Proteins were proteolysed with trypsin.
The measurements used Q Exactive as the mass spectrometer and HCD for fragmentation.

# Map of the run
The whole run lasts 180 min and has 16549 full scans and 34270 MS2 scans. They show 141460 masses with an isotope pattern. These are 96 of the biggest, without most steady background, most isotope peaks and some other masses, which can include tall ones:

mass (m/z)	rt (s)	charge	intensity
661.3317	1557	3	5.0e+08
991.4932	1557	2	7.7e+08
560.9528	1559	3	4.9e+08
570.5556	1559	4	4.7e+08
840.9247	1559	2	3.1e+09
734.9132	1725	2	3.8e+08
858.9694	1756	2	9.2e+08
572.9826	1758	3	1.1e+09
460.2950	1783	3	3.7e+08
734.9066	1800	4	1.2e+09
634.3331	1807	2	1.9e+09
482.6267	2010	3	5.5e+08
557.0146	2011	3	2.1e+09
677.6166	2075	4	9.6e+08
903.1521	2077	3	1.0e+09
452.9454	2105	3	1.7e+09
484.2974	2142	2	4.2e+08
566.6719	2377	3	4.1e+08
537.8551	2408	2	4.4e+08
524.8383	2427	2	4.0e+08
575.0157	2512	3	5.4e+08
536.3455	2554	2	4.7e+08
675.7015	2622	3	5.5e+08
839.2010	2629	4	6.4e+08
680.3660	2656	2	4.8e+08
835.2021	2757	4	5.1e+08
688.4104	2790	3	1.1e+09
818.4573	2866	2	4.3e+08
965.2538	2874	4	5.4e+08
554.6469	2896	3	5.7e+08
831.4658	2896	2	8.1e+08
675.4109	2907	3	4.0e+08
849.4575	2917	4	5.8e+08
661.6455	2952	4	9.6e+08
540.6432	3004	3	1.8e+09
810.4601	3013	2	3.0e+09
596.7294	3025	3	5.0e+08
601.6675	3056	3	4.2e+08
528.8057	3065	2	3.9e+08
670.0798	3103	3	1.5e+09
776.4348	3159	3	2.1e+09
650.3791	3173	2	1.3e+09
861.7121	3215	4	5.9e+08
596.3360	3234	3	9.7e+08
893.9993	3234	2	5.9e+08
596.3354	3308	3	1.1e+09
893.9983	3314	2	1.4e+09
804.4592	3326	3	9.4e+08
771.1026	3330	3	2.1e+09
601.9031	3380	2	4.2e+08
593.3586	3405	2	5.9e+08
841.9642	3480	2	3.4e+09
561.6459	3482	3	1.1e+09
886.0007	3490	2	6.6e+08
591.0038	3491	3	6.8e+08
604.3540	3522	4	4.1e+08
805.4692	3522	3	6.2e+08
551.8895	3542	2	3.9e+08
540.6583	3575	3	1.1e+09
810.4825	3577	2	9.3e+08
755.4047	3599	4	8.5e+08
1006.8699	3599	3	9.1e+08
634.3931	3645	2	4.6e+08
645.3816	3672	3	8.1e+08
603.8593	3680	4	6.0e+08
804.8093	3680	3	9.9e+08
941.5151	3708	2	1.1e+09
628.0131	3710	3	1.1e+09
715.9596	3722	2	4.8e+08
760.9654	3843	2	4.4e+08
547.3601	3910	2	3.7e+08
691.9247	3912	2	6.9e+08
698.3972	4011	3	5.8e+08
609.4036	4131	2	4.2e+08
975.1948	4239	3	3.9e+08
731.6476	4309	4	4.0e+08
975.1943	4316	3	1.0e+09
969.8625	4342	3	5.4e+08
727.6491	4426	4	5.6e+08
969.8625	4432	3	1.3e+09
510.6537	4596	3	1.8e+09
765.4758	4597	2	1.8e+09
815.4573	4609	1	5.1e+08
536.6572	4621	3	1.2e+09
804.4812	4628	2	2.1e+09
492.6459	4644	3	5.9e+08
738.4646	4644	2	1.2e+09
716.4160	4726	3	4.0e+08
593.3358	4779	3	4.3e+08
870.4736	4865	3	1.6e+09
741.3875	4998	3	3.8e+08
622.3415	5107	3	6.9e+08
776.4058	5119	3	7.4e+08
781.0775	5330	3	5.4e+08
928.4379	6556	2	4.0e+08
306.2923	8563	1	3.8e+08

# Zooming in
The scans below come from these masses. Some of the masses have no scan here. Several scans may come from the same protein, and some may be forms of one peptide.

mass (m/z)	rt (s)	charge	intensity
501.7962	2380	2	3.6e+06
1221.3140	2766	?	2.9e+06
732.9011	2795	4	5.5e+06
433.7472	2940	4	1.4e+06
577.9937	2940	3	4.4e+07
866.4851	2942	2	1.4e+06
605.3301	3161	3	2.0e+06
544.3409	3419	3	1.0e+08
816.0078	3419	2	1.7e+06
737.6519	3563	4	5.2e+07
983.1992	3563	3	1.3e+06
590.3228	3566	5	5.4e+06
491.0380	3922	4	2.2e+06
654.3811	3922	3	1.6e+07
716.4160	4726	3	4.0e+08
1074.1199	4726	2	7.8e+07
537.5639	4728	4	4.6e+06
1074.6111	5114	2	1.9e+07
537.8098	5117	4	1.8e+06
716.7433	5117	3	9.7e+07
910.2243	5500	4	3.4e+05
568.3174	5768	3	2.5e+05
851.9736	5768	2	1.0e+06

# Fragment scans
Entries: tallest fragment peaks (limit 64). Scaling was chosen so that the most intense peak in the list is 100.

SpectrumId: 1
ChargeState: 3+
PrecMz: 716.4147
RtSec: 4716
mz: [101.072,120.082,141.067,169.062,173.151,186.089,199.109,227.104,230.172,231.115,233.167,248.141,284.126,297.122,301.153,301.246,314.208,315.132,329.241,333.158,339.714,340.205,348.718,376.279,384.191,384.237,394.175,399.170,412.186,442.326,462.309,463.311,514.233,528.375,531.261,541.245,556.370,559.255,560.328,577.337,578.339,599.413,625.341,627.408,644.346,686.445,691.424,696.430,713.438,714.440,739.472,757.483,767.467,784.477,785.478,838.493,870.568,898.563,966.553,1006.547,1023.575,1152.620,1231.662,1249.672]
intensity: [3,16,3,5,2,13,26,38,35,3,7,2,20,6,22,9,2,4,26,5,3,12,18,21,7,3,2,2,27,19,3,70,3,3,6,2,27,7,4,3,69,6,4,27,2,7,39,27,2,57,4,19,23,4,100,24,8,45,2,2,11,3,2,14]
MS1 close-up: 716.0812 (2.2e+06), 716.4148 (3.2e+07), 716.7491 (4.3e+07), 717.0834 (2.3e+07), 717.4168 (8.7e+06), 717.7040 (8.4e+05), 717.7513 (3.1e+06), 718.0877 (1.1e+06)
Peak labels:
376.279 → y1
463.311 → y2
578.339 → y3
691.424 → y4
838.493 → y5
966.553 → y6
1023.575 → y7
1152.620 → y8
1249.672 → y9
625.341 → y9++
329.241 → b1
442.326 → b2
556.370 → b3
627.408 → b4
714.440 → b5
785.478 → b6
898.563 → b7
560.328 → y3-H2O
1006.547 → y7-NH3
1231.662 → y9-H2O
696.430 → b5-H2O
767.467 → b6-H2O
301.246 → a1
528.375 → a3
599.413 → a4
686.445 → a5
757.483 → a6
870.568 → a7
186.089 → int. NA
199.109 → int. PE-CO
227.104 → int. PE
284.126 → int. PEG
297.122 → int. EGQ-H2O
315.132 → int. EGQ
333.158 → int. GQF
412.186 → int. PEGQ
559.255 → int. PEGQF
101.072 → imm Q
120.082 → imm F
230.172 → whole tag
Proposed peptides:
1. [TMT6plex]-VLNASAIPEGQFIDSK[TMT6plex] - very high, 99%
From: Myosin-1 (Myh1, Q5SX40, Mus musculus) (or a close relative)

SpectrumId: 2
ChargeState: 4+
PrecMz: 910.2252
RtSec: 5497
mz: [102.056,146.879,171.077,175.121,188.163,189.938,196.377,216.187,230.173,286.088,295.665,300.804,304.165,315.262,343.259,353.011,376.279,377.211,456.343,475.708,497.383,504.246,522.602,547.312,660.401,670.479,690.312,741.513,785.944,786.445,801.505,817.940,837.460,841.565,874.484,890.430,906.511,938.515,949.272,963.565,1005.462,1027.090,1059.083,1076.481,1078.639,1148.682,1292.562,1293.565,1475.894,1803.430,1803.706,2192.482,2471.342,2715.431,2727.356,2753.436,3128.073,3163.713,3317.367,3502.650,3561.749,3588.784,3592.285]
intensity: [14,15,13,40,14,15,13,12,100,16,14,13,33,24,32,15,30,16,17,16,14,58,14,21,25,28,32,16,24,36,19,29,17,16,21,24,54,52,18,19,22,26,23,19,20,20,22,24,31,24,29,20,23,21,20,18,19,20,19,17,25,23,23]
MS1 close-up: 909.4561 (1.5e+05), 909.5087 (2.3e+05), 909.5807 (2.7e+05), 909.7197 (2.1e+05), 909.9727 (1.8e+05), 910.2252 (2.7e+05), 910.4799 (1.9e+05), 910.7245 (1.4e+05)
Peak labels:
175.121 → y1
304.165 → y2
504.246 → y4
690.312 → y6
890.430 → y8
1005.462 → y9
1076.481 → y10
1292.562 → y12
377.211 → b1
547.312 → b3
660.401 → b4
817.940 → b10++
874.484 → b11++
938.515 → b12++
1059.083 → b14++
102.056 → imm E
230.173 → whole tag
1293.565 → y12 isotope
Proposed peptides:
1. [TMT6plex]-M[Oxidation]VALMQEK[TMT6plex]NDLQLQVQSEADSLADAEER via the M+2 peak - very high, 98%
From: Myosin-1 (Myh1, Q5SX40, Mus musculus)

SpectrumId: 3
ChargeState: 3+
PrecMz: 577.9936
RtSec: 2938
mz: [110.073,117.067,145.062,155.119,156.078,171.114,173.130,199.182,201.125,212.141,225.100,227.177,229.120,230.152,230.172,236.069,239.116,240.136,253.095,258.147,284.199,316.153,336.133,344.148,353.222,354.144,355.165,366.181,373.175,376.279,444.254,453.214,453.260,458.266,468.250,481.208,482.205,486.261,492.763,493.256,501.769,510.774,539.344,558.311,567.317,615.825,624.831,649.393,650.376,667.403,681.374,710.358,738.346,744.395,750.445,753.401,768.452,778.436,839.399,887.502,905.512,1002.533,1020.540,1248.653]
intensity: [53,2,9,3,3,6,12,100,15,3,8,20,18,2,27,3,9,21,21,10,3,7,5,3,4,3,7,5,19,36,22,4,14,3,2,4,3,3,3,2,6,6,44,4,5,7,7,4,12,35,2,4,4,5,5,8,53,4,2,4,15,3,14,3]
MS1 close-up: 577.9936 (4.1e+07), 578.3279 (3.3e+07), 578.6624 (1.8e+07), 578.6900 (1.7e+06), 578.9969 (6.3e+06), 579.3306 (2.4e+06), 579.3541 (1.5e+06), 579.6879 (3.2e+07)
Peak labels:
376.279 → y1
539.344 → y2
667.403 → y3
768.452 → y4
905.512 → y5
453.260 → y5++
1020.540 → y6
510.774 → y6++
567.317 → y7++
1248.653 → y8
624.831 → y8++
681.374 → y9++
753.401 → y11++
227.177 → b2
284.199 → b3
649.393 → y3-H2O
650.376 → y3-NH3
750.445 → y4-H2O
887.502 → y5-H2O
444.254 → y5-H2O++
1002.533 → y6-H2O
501.769 → y6-H2O++
558.311 → y7-H2O++
615.825 → y8-H2O++
744.395 → y11-H2O++
353.222 → b4-H2O
199.182 → a2
117.067 → int. GS-CO
145.062 → int. GS
171.114 → int. LG
173.130 → int. SI-CO
201.125 → int. SI
225.100 → int. DH-CO
229.120 → int. ID
239.116 → int. HT
240.136 → int. LGS-H2O
253.095 → int. DH
258.147 → int. LGS
316.153 → int. SID
336.133 → int. DHT-H2O
344.148 → int. DID
354.144 → int. DHT
366.181 → int. IDH
373.175 → int. GSID
481.208 → int. DIDH
482.205 → int. DHTQ
110.073 → imm H
230.172 → whole tag
Proposed peptides:
1. LLGSIDIDHTQYK[TMT6plex] - very high, 99%
From: Myosin-1 (Myh1, Q5SX40, Mus musculus) (or a close relative)

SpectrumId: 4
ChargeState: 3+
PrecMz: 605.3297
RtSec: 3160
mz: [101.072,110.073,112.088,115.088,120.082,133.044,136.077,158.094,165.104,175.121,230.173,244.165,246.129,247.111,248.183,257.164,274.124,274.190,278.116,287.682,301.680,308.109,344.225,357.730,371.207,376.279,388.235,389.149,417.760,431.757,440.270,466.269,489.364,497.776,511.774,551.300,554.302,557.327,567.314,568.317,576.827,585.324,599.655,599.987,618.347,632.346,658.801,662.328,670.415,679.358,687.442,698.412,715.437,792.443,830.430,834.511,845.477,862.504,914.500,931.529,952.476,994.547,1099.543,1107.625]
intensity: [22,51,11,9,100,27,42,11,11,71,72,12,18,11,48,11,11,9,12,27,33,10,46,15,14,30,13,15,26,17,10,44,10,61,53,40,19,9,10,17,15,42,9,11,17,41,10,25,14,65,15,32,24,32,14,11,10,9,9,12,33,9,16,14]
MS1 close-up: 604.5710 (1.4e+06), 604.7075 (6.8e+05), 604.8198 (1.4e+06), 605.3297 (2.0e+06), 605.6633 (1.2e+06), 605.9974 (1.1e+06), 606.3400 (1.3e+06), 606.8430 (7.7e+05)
Peak labels:
175.121 → y1
274.190 → y2
388.235 → y3
551.300 → y4
679.358 → y5
792.443 → y6
952.476 → y7
1099.543 → y8
301.680 → b3++
715.437 → b4
862.504 → b5
431.757 → b5++
511.774 → b6++
568.317 → b7++
632.346 → b8++
158.094 → y1-NH3
257.164 → y2-NH3
371.207 → y3-NH3
662.328 → y5-NH3
585.324 → b3-NH3
698.412 → b4-NH3
845.477 → b5-NH3
687.442 → a4
834.511 → a5
599.655 → p-NH3+++
246.129 → int. C[Carbamidomethyl]I-CO
274.124 → int. C[Carbamidomethyl]I
278.116 → int. YN
308.109 → int. FC[Carbamidomethyl]
101.072 → imm Q
112.088 → imm R-NH3
120.082 → imm F
133.044 → imm C(cam)
136.077 → imm Y
230.173 → whole tag
599.987 → p-NH3+++ isotope
Proposed peptides:
1. [TMT6plex]-RESIFC[Carbamidomethyl]IQYNVR - very high, 99%
From: Myosin-1 (Myh1, Q5SX40, Mus musculus) (or a close relative)

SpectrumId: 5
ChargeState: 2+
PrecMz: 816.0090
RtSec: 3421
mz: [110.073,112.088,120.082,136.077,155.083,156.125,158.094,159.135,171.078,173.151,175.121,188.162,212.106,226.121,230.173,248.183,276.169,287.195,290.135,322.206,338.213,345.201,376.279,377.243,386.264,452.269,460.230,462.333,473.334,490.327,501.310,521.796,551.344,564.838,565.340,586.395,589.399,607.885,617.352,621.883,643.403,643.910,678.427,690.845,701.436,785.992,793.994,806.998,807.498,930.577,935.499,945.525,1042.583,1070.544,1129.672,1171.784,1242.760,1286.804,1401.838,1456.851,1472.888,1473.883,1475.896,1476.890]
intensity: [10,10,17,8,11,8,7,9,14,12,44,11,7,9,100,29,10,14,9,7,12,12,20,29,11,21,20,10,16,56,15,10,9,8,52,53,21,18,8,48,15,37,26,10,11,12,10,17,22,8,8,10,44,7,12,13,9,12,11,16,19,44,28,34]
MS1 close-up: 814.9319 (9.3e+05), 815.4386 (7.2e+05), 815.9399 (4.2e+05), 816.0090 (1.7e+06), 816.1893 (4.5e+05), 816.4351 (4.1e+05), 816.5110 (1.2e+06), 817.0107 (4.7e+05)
Peak labels:
175.121 → y1
276.169 → y2
701.436 → y6
1171.784 → y8
586.395 → y8++
1286.804 → y9
643.910 → y9++
345.201 → b1
460.230 → b2
930.577 → b4
501.310 → b5++
1129.672 → b6
565.340 → b6++
1242.760 → b7
621.883 → b7++
678.427 → b8++
158.094 → y1-NH3
806.998 → p-H2O++
807.498 → p-NH3++
112.088 → imm R-NH3
230.173 → whole tag
Proposed peptides:
1. [TMT6plex]-DDK[TMT6plex]LAQLITR - very high, 99%
From: Myosin-1 (Myh1, Q5SX40, Mus musculus) (or a close relative)

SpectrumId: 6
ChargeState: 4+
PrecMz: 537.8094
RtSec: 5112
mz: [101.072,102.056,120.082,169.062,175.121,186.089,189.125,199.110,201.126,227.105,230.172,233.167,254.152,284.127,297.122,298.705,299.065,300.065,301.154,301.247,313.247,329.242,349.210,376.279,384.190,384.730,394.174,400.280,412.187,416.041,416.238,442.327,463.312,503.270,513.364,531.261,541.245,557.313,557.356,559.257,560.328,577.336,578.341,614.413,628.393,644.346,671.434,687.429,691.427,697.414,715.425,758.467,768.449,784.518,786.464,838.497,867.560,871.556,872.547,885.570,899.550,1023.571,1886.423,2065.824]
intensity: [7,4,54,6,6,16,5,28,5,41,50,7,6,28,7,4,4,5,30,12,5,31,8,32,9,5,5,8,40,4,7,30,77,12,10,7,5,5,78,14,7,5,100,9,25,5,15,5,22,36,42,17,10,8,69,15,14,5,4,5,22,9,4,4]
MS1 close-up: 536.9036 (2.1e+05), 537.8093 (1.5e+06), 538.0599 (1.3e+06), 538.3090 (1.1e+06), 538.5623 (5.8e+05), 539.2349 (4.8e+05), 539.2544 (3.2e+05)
Relative to scan 1, this peptide measures about 0.99 Da heavier. The peaks in common include scan 1's b1, b2, y1, y2, y3, y4, y5 and y7. Moved by the same mass: scan 1's b3 to 557.356, b4 to 628.393, b5 to 715.425, b6 to 786.464, b7 to 899.550.
Peak labels:
376.279 → y1
463.312 → y2
578.341 → y3
691.427 → y4
838.497 → y5
1023.571 → y7
329.242 → b1
442.327 → b2
557.356 → b3
628.393 → b4
715.425 → b5
786.464 → b6
899.550 → b7
560.328 → y3-H2O
697.414 → b5-H2O
768.449 → b6-H2O
301.247 → a1
687.429 → a5
758.467 → a6
871.556 → a7
186.089 → int. GQ
199.110 → int. PE-CO
227.105 → int. PE
284.127 → int. PEG
412.187 → int. PEGQ
559.257 → int. PEGQF
101.072 → imm Q
102.056 → imm E
120.082 → imm F
230.172 → whole tag
Proposed peptides:
1. [TMT6plex]-VLN[Deamidated]ASAIPEGQFIDSK[TMT6plex] - very high, 99%
From: Myosin-1 (Myh1, Q5SX40, Mus musculus) (or a close relative)

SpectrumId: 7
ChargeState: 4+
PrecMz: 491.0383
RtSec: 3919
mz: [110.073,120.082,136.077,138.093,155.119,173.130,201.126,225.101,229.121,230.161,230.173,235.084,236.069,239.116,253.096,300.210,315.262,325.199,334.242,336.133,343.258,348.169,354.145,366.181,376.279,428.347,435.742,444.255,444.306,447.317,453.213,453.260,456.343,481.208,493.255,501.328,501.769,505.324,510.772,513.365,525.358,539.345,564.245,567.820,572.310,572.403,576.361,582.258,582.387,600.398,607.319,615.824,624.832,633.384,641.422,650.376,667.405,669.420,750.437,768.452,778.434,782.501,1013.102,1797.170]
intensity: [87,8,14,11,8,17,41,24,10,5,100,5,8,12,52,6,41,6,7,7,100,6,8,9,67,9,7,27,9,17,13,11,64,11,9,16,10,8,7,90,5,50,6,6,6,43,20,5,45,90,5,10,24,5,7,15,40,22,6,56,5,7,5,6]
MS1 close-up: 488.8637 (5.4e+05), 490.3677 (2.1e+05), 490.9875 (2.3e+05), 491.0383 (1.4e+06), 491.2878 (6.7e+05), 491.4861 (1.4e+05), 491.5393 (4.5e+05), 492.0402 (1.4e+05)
Relative to scan 3, the neutral mass is about 229.17 Da heavier. Shared peaks include that scan's y1, y2, y3, y4, y5++, y6++ and y8++. Shifted by that mass: that scan's b2 to 456.343, b3 to 513.365.
Peak labels:
376.279 → y1
539.345 → y2
667.405 → y3
768.452 → y4
453.260 → y5++
510.772 → y6++
624.832 → y8++
343.258 → b1
456.343 → b2
513.365 → b3
600.398 → b4
650.376 → y3-NH3
750.437 → y4-H2O
444.255 → y5-H2O++
501.769 → y6-H2O++
615.824 → y8-H2O++
582.387 → b4-H2O
315.262 → a1
428.347 → a2
572.403 → a4
173.130 → int. SI-CO
201.126 → int. SI
225.101 → int. DH-CO
229.121 → int. ID
239.116 → int. HT
253.096 → int. DH
336.133 → int. DHT-H2O
354.145 → int. DHT
366.181 → int. IDH
481.208 → int. DIDH
110.073 → imm H
136.077 → imm Y
230.173 → whole tag
Proposed peptides:
1. [TMT6plex]-LLGSIDIDHTQYK[TMT6plex] - very high, 99%
From: Myosin-1 (Myh1, Q5SX40, Mus musculus) (or a close relative)

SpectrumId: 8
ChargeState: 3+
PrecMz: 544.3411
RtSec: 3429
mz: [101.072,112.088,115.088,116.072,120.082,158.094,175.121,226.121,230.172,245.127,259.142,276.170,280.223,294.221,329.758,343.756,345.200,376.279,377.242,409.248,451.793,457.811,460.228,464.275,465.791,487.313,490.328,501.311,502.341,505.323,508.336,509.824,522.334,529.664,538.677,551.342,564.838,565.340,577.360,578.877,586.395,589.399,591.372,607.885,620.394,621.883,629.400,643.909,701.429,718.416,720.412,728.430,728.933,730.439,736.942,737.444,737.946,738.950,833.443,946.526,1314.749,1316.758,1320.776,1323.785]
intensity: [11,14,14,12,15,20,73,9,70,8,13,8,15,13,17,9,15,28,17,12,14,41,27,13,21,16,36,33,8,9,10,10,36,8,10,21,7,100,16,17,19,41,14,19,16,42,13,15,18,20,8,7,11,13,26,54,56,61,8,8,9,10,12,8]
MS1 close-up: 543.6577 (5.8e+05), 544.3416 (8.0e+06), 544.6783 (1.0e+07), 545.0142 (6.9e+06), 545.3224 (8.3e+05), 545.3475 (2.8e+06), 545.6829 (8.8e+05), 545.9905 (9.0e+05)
Same neutral mass as scan 5, in a different charge state and at about the same time. The peaks in common include that scan's b2, b5++, b6++, b7++, y1, y2, y8++ and y9++.
Peak labels:
175.121 → y1
276.170 → y2
502.341 → y4
586.395 → y8++
643.909 → y9++
345.200 → b1
460.228 → b2
409.248 → b3++
465.791 → b4++
501.311 → b5++
565.340 → b6++
621.883 → b7++
158.094 → y1-NH3
259.142 → y2-NH3
101.072 → imm Q
112.088 → imm R-NH3
230.172 → whole tag
Proposed peptides:
1. [TMT6plex]-DDK[TMT6plex]LAQLITR - very high, 99%
From: Myosin-1 (Myh1, Q5SX40, Mus musculus) (or a close relative)

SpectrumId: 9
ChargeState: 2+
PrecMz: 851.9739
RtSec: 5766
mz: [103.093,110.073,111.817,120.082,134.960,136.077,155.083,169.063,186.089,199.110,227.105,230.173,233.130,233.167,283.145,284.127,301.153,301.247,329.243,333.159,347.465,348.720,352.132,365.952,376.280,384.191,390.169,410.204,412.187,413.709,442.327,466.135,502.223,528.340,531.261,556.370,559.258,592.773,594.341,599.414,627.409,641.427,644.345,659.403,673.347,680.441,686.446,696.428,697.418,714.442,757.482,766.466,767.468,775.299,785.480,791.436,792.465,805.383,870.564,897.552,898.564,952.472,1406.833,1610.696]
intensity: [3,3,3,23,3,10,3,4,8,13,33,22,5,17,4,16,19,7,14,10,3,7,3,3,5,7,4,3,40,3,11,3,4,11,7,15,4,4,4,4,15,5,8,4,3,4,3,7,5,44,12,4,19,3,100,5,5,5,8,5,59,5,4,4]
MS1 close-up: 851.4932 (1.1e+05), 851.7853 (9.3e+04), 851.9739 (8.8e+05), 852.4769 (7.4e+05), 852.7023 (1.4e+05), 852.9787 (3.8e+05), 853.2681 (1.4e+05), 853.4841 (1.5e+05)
Compared with scan 1, the neutral mass is about 444.29 Da lighter. Recurring here: that scan's b1, b2, b3, b4, b5, b6 and b7. Shifted by that mass: that scan's y9 to 805.383 (y7 here).
Peak labels:
805.383 → y7
329.243 → b1
442.327 → b2
556.370 → b3
627.409 → b4
714.442 → b5
785.480 → b6
898.564 → b7
696.428 → b5-H2O
697.418 → b5-NH3
767.468 → b6-H2O
301.247 → a1
599.414 → a4
686.446 → a5
757.482 → a6
186.089 → int. NA
199.110 → int. PE-CO
227.105 → int. PE
284.127 → int. PEG
333.159 → int. GQF
412.187 → int. PEGQ
559.258 → int. PEGQF
120.082 → imm F
230.173 → whole tag
Proposed peptides:
1. [TMT6plex]-VLNASAIPEGQFID - very high, 99%
From: Myosin-1 (Myh1, Q5SX40, Mus musculus) (or a close relative)

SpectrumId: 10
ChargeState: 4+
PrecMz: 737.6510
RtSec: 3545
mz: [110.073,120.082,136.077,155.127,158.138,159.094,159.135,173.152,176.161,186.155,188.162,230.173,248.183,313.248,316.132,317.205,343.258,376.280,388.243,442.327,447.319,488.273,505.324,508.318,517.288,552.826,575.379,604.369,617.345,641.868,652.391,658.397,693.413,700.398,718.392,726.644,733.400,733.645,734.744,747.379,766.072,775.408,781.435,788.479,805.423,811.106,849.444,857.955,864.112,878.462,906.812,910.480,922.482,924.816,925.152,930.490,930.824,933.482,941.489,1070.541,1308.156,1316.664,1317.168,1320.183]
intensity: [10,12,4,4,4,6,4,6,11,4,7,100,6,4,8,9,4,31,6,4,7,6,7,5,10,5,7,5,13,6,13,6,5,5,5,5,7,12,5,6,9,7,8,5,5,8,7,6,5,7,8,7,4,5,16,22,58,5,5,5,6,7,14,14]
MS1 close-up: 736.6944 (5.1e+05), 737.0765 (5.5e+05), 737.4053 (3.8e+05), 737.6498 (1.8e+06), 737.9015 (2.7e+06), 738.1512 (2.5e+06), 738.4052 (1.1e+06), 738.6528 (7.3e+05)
Peak labels:
376.280 → y1
505.324 → y2
652.391 → y3
781.435 → y4
910.480 → y5
857.955 → y10++
922.482 → y11++
811.106 → y14+++
317.205 → b1
388.243 → b2
517.288 → b3
747.379 → b5
552.826 → b6++
617.345 → b7++
718.392 → b9++
775.408 → b10++
766.072 → b14+++
849.444 → y10-NH3++
733.400 → p-NH3++++
120.082 → imm F
230.173 → whole tag
733.645 → p-NH3++++ isotope
Proposed peptides:
1. [TMT6plex]-SAETEK[TMT6plex]EMANMK[TMT6plex]EEFEK[TMT6plex] - very high, 99%
From: Myosin-1 (Myh1, Q5SX40, Mus musculus)

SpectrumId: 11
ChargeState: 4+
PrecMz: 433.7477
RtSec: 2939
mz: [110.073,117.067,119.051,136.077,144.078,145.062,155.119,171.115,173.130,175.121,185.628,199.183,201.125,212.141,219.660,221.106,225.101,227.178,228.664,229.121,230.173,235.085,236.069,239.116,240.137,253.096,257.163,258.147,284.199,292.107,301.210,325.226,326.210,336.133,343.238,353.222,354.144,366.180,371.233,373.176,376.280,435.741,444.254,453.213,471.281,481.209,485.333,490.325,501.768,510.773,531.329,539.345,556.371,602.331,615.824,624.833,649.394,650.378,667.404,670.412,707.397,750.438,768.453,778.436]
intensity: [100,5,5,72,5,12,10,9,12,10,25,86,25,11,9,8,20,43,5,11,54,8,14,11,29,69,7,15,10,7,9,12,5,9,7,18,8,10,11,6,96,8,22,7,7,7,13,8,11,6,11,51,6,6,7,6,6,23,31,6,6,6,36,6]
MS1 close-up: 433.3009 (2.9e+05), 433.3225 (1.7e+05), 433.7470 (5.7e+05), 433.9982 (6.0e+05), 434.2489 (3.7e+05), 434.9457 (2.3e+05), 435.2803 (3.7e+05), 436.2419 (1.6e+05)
Same neutral mass as scan 3, in a different charge state and at about the same time. Shared peaks include that scan's b2, b3, y1, y2, y3, y4, y6++ and y8++.
Peak labels:
376.280 → y1
539.345 → y2
667.404 → y3
768.453 → y4
510.773 → y6++
624.833 → y8++
227.178 → b2
284.199 → b3
371.233 → b4
649.394 → y3-H2O
650.378 → y3-NH3
750.438 → y4-H2O
444.254 → y5-H2O++
501.768 → y6-H2O++
615.824 → y8-H2O++
353.222 → b4-H2O
199.183 → a2
343.238 → a4
117.067 → int. GS-CO
145.062 → int. GS
171.115 → int. LG
173.130 → int. SI-CO
201.125 → int. SI
221.106 → int. HT-H2O
225.101 → int. DH-CO
229.121 → int. ID
239.116 → int. HT
240.137 → int. LGS-H2O
253.096 → int. DH
258.147 → int. LGS
336.133 → int. DHT-H2O
354.144 → int. DHT
366.180 → int. IDH
373.176 → int. GSID
481.209 → int. DIDH
110.073 → imm H
136.077 → imm Y
230.173 → whole tag
Proposed peptides:
1. LLGSIDIDHTQYK[TMT6plex] - very high, 99%
From: Myosin-1 (Myh1, Q5SX40, Mus musculus) (or a close relative)

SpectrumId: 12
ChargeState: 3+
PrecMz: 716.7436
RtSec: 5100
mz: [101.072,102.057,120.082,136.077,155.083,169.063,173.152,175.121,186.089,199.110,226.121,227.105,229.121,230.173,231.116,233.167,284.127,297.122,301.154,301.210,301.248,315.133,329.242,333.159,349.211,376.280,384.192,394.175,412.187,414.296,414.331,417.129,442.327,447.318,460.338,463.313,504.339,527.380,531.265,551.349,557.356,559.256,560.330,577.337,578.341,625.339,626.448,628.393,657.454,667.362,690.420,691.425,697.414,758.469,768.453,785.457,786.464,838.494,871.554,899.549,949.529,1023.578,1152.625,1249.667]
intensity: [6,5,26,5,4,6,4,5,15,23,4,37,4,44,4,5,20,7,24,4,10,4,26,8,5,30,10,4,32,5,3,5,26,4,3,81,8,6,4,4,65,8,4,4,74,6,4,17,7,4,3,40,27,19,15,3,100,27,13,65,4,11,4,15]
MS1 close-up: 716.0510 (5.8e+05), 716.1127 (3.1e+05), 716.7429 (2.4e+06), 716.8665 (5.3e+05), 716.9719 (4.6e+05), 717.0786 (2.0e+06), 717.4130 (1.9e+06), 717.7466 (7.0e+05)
Same neutral mass as scan 6, in a different charge state and at about the same time. Shared peaks include that scan's b6, b7, y1, y2, y3, y4, y5 and y7.
Peak labels:
376.280 → y1
463.313 → y2
578.341 → y3
691.425 → y4
838.494 → y5
1023.578 → y7
1152.625 → y8
1249.667 → y9
625.339 → y9++
329.242 → b1
442.327 → b2
557.356 → b3
628.393 → b4
786.464 → b6
899.549 → b7
560.330 → y3-H2O
949.529 → y6-NH3
697.414 → b5-H2O
768.453 → b6-H2O
301.248 → a1
414.331 → a2
758.469 → a6
871.554 → a7
186.089 → int. GQ
199.110 → int. PE-CO
227.105 → int. PE
229.121 → int. LN[Deamidated]
284.127 → int. PEG
297.122 → int. EGQ-H2O
315.133 → int. EGQ
333.159 → int. GQF
412.187 → int. PEGQ
559.256 → int. PEGQF
101.072 → imm Q
102.057 → imm E
120.082 → imm F
230.173 → whole tag
Proposed peptides:
1. [TMT6plex]-VLN[Deamidated]ASAIPEGQFIDSK[TMT6plex] - very high, 99%
From: Myosin-1 (Myh1, Q5SX40, Mus musculus) (or a close relative)

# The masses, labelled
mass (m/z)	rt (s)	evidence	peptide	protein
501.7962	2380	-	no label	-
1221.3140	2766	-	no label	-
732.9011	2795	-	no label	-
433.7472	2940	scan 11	LLGSIDIDHTQYK[TMT6plex]	Myh1 (or a close relative)
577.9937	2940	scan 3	LLGSIDIDHTQYK[TMT6plex]	Myh1 (or a close relative)
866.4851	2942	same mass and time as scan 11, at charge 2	LLGSIDIDHTQYK[TMT6plex]	Myh1 (or a close relative)
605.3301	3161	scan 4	[TMT6plex]-RESIFC[Carbamidomethyl]IQYNVR	Myh1 (or a close relative)
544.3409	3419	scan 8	[TMT6plex]-DDK[TMT6plex]LAQLITR	Myh1 (or a close relative)
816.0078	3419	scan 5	[TMT6plex]-DDK[TMT6plex]LAQLITR	Myh1 (or a close relative)
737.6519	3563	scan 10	[TMT6plex]-SAETEK[TMT6plex]EMANMK[TMT6plex]EEFEK[TMT6plex]	Myh1
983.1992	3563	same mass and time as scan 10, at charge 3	[TMT6plex]-SAETEK[TMT6plex]EMANMK[TMT6plex]EEFEK[TMT6plex]	Myh1
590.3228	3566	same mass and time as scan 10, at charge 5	[TMT6plex]-SAETEK[TMT6plex]EMANMK[TMT6plex]EEFEK[TMT6plex]	Myh1
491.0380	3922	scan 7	[TMT6plex]-LLGSIDIDHTQYK[TMT6plex]	Myh1 (or a close relative)
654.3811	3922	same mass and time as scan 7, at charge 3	[TMT6plex]-LLGSIDIDHTQYK[TMT6plex]	Myh1 (or a close relative)
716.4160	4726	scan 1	[TMT6plex]-VLNASAIPEGQFIDSK[TMT6plex]	Myh1 (or a close relative)
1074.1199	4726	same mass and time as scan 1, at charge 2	[TMT6plex]-VLNASAIPEGQFIDSK[TMT6plex]	Myh1 (or a close relative)
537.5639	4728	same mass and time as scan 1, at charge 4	[TMT6plex]-VLNASAIPEGQFIDSK[TMT6plex]	Myh1 (or a close relative)
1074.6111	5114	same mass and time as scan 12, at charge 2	[TMT6plex]-VLN[Deamidated]ASAIPEGQFIDSK[TMT6plex]	Myh1 (or a close relative)
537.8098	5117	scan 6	[TMT6plex]-VLN[Deamidated]ASAIPEGQFIDSK[TMT6plex]	Myh1 (or a close relative)
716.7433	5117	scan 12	[TMT6plex]-VLN[Deamidated]ASAIPEGQFIDSK[TMT6plex]	Myh1 (or a close relative)
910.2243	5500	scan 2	[TMT6plex]-M[Oxidation]VALMQEK[TMT6plex]NDLQLQVQSEADSLADAEER via the M+2 peak	Myh1
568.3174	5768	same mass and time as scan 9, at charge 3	[TMT6plex]-VLNASAIPEGQFID	Myh1 (or a close relative)
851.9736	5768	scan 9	[TMT6plex]-VLNASAIPEGQFID	Myh1 (or a close relative)

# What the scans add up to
- Scans 1, 2, 3, 4, 5, 6, 7, 8, 9, 10, 11 and 12: 7 peptides of Myosin-1 (Myh1, Q5SX40, Mus musculus). These scans cover residues 731-746, 752-764, 785-794, 815-826, 849-865 and 884-911 of its 1942 residues. 5 of the peptides could also come from a close relative.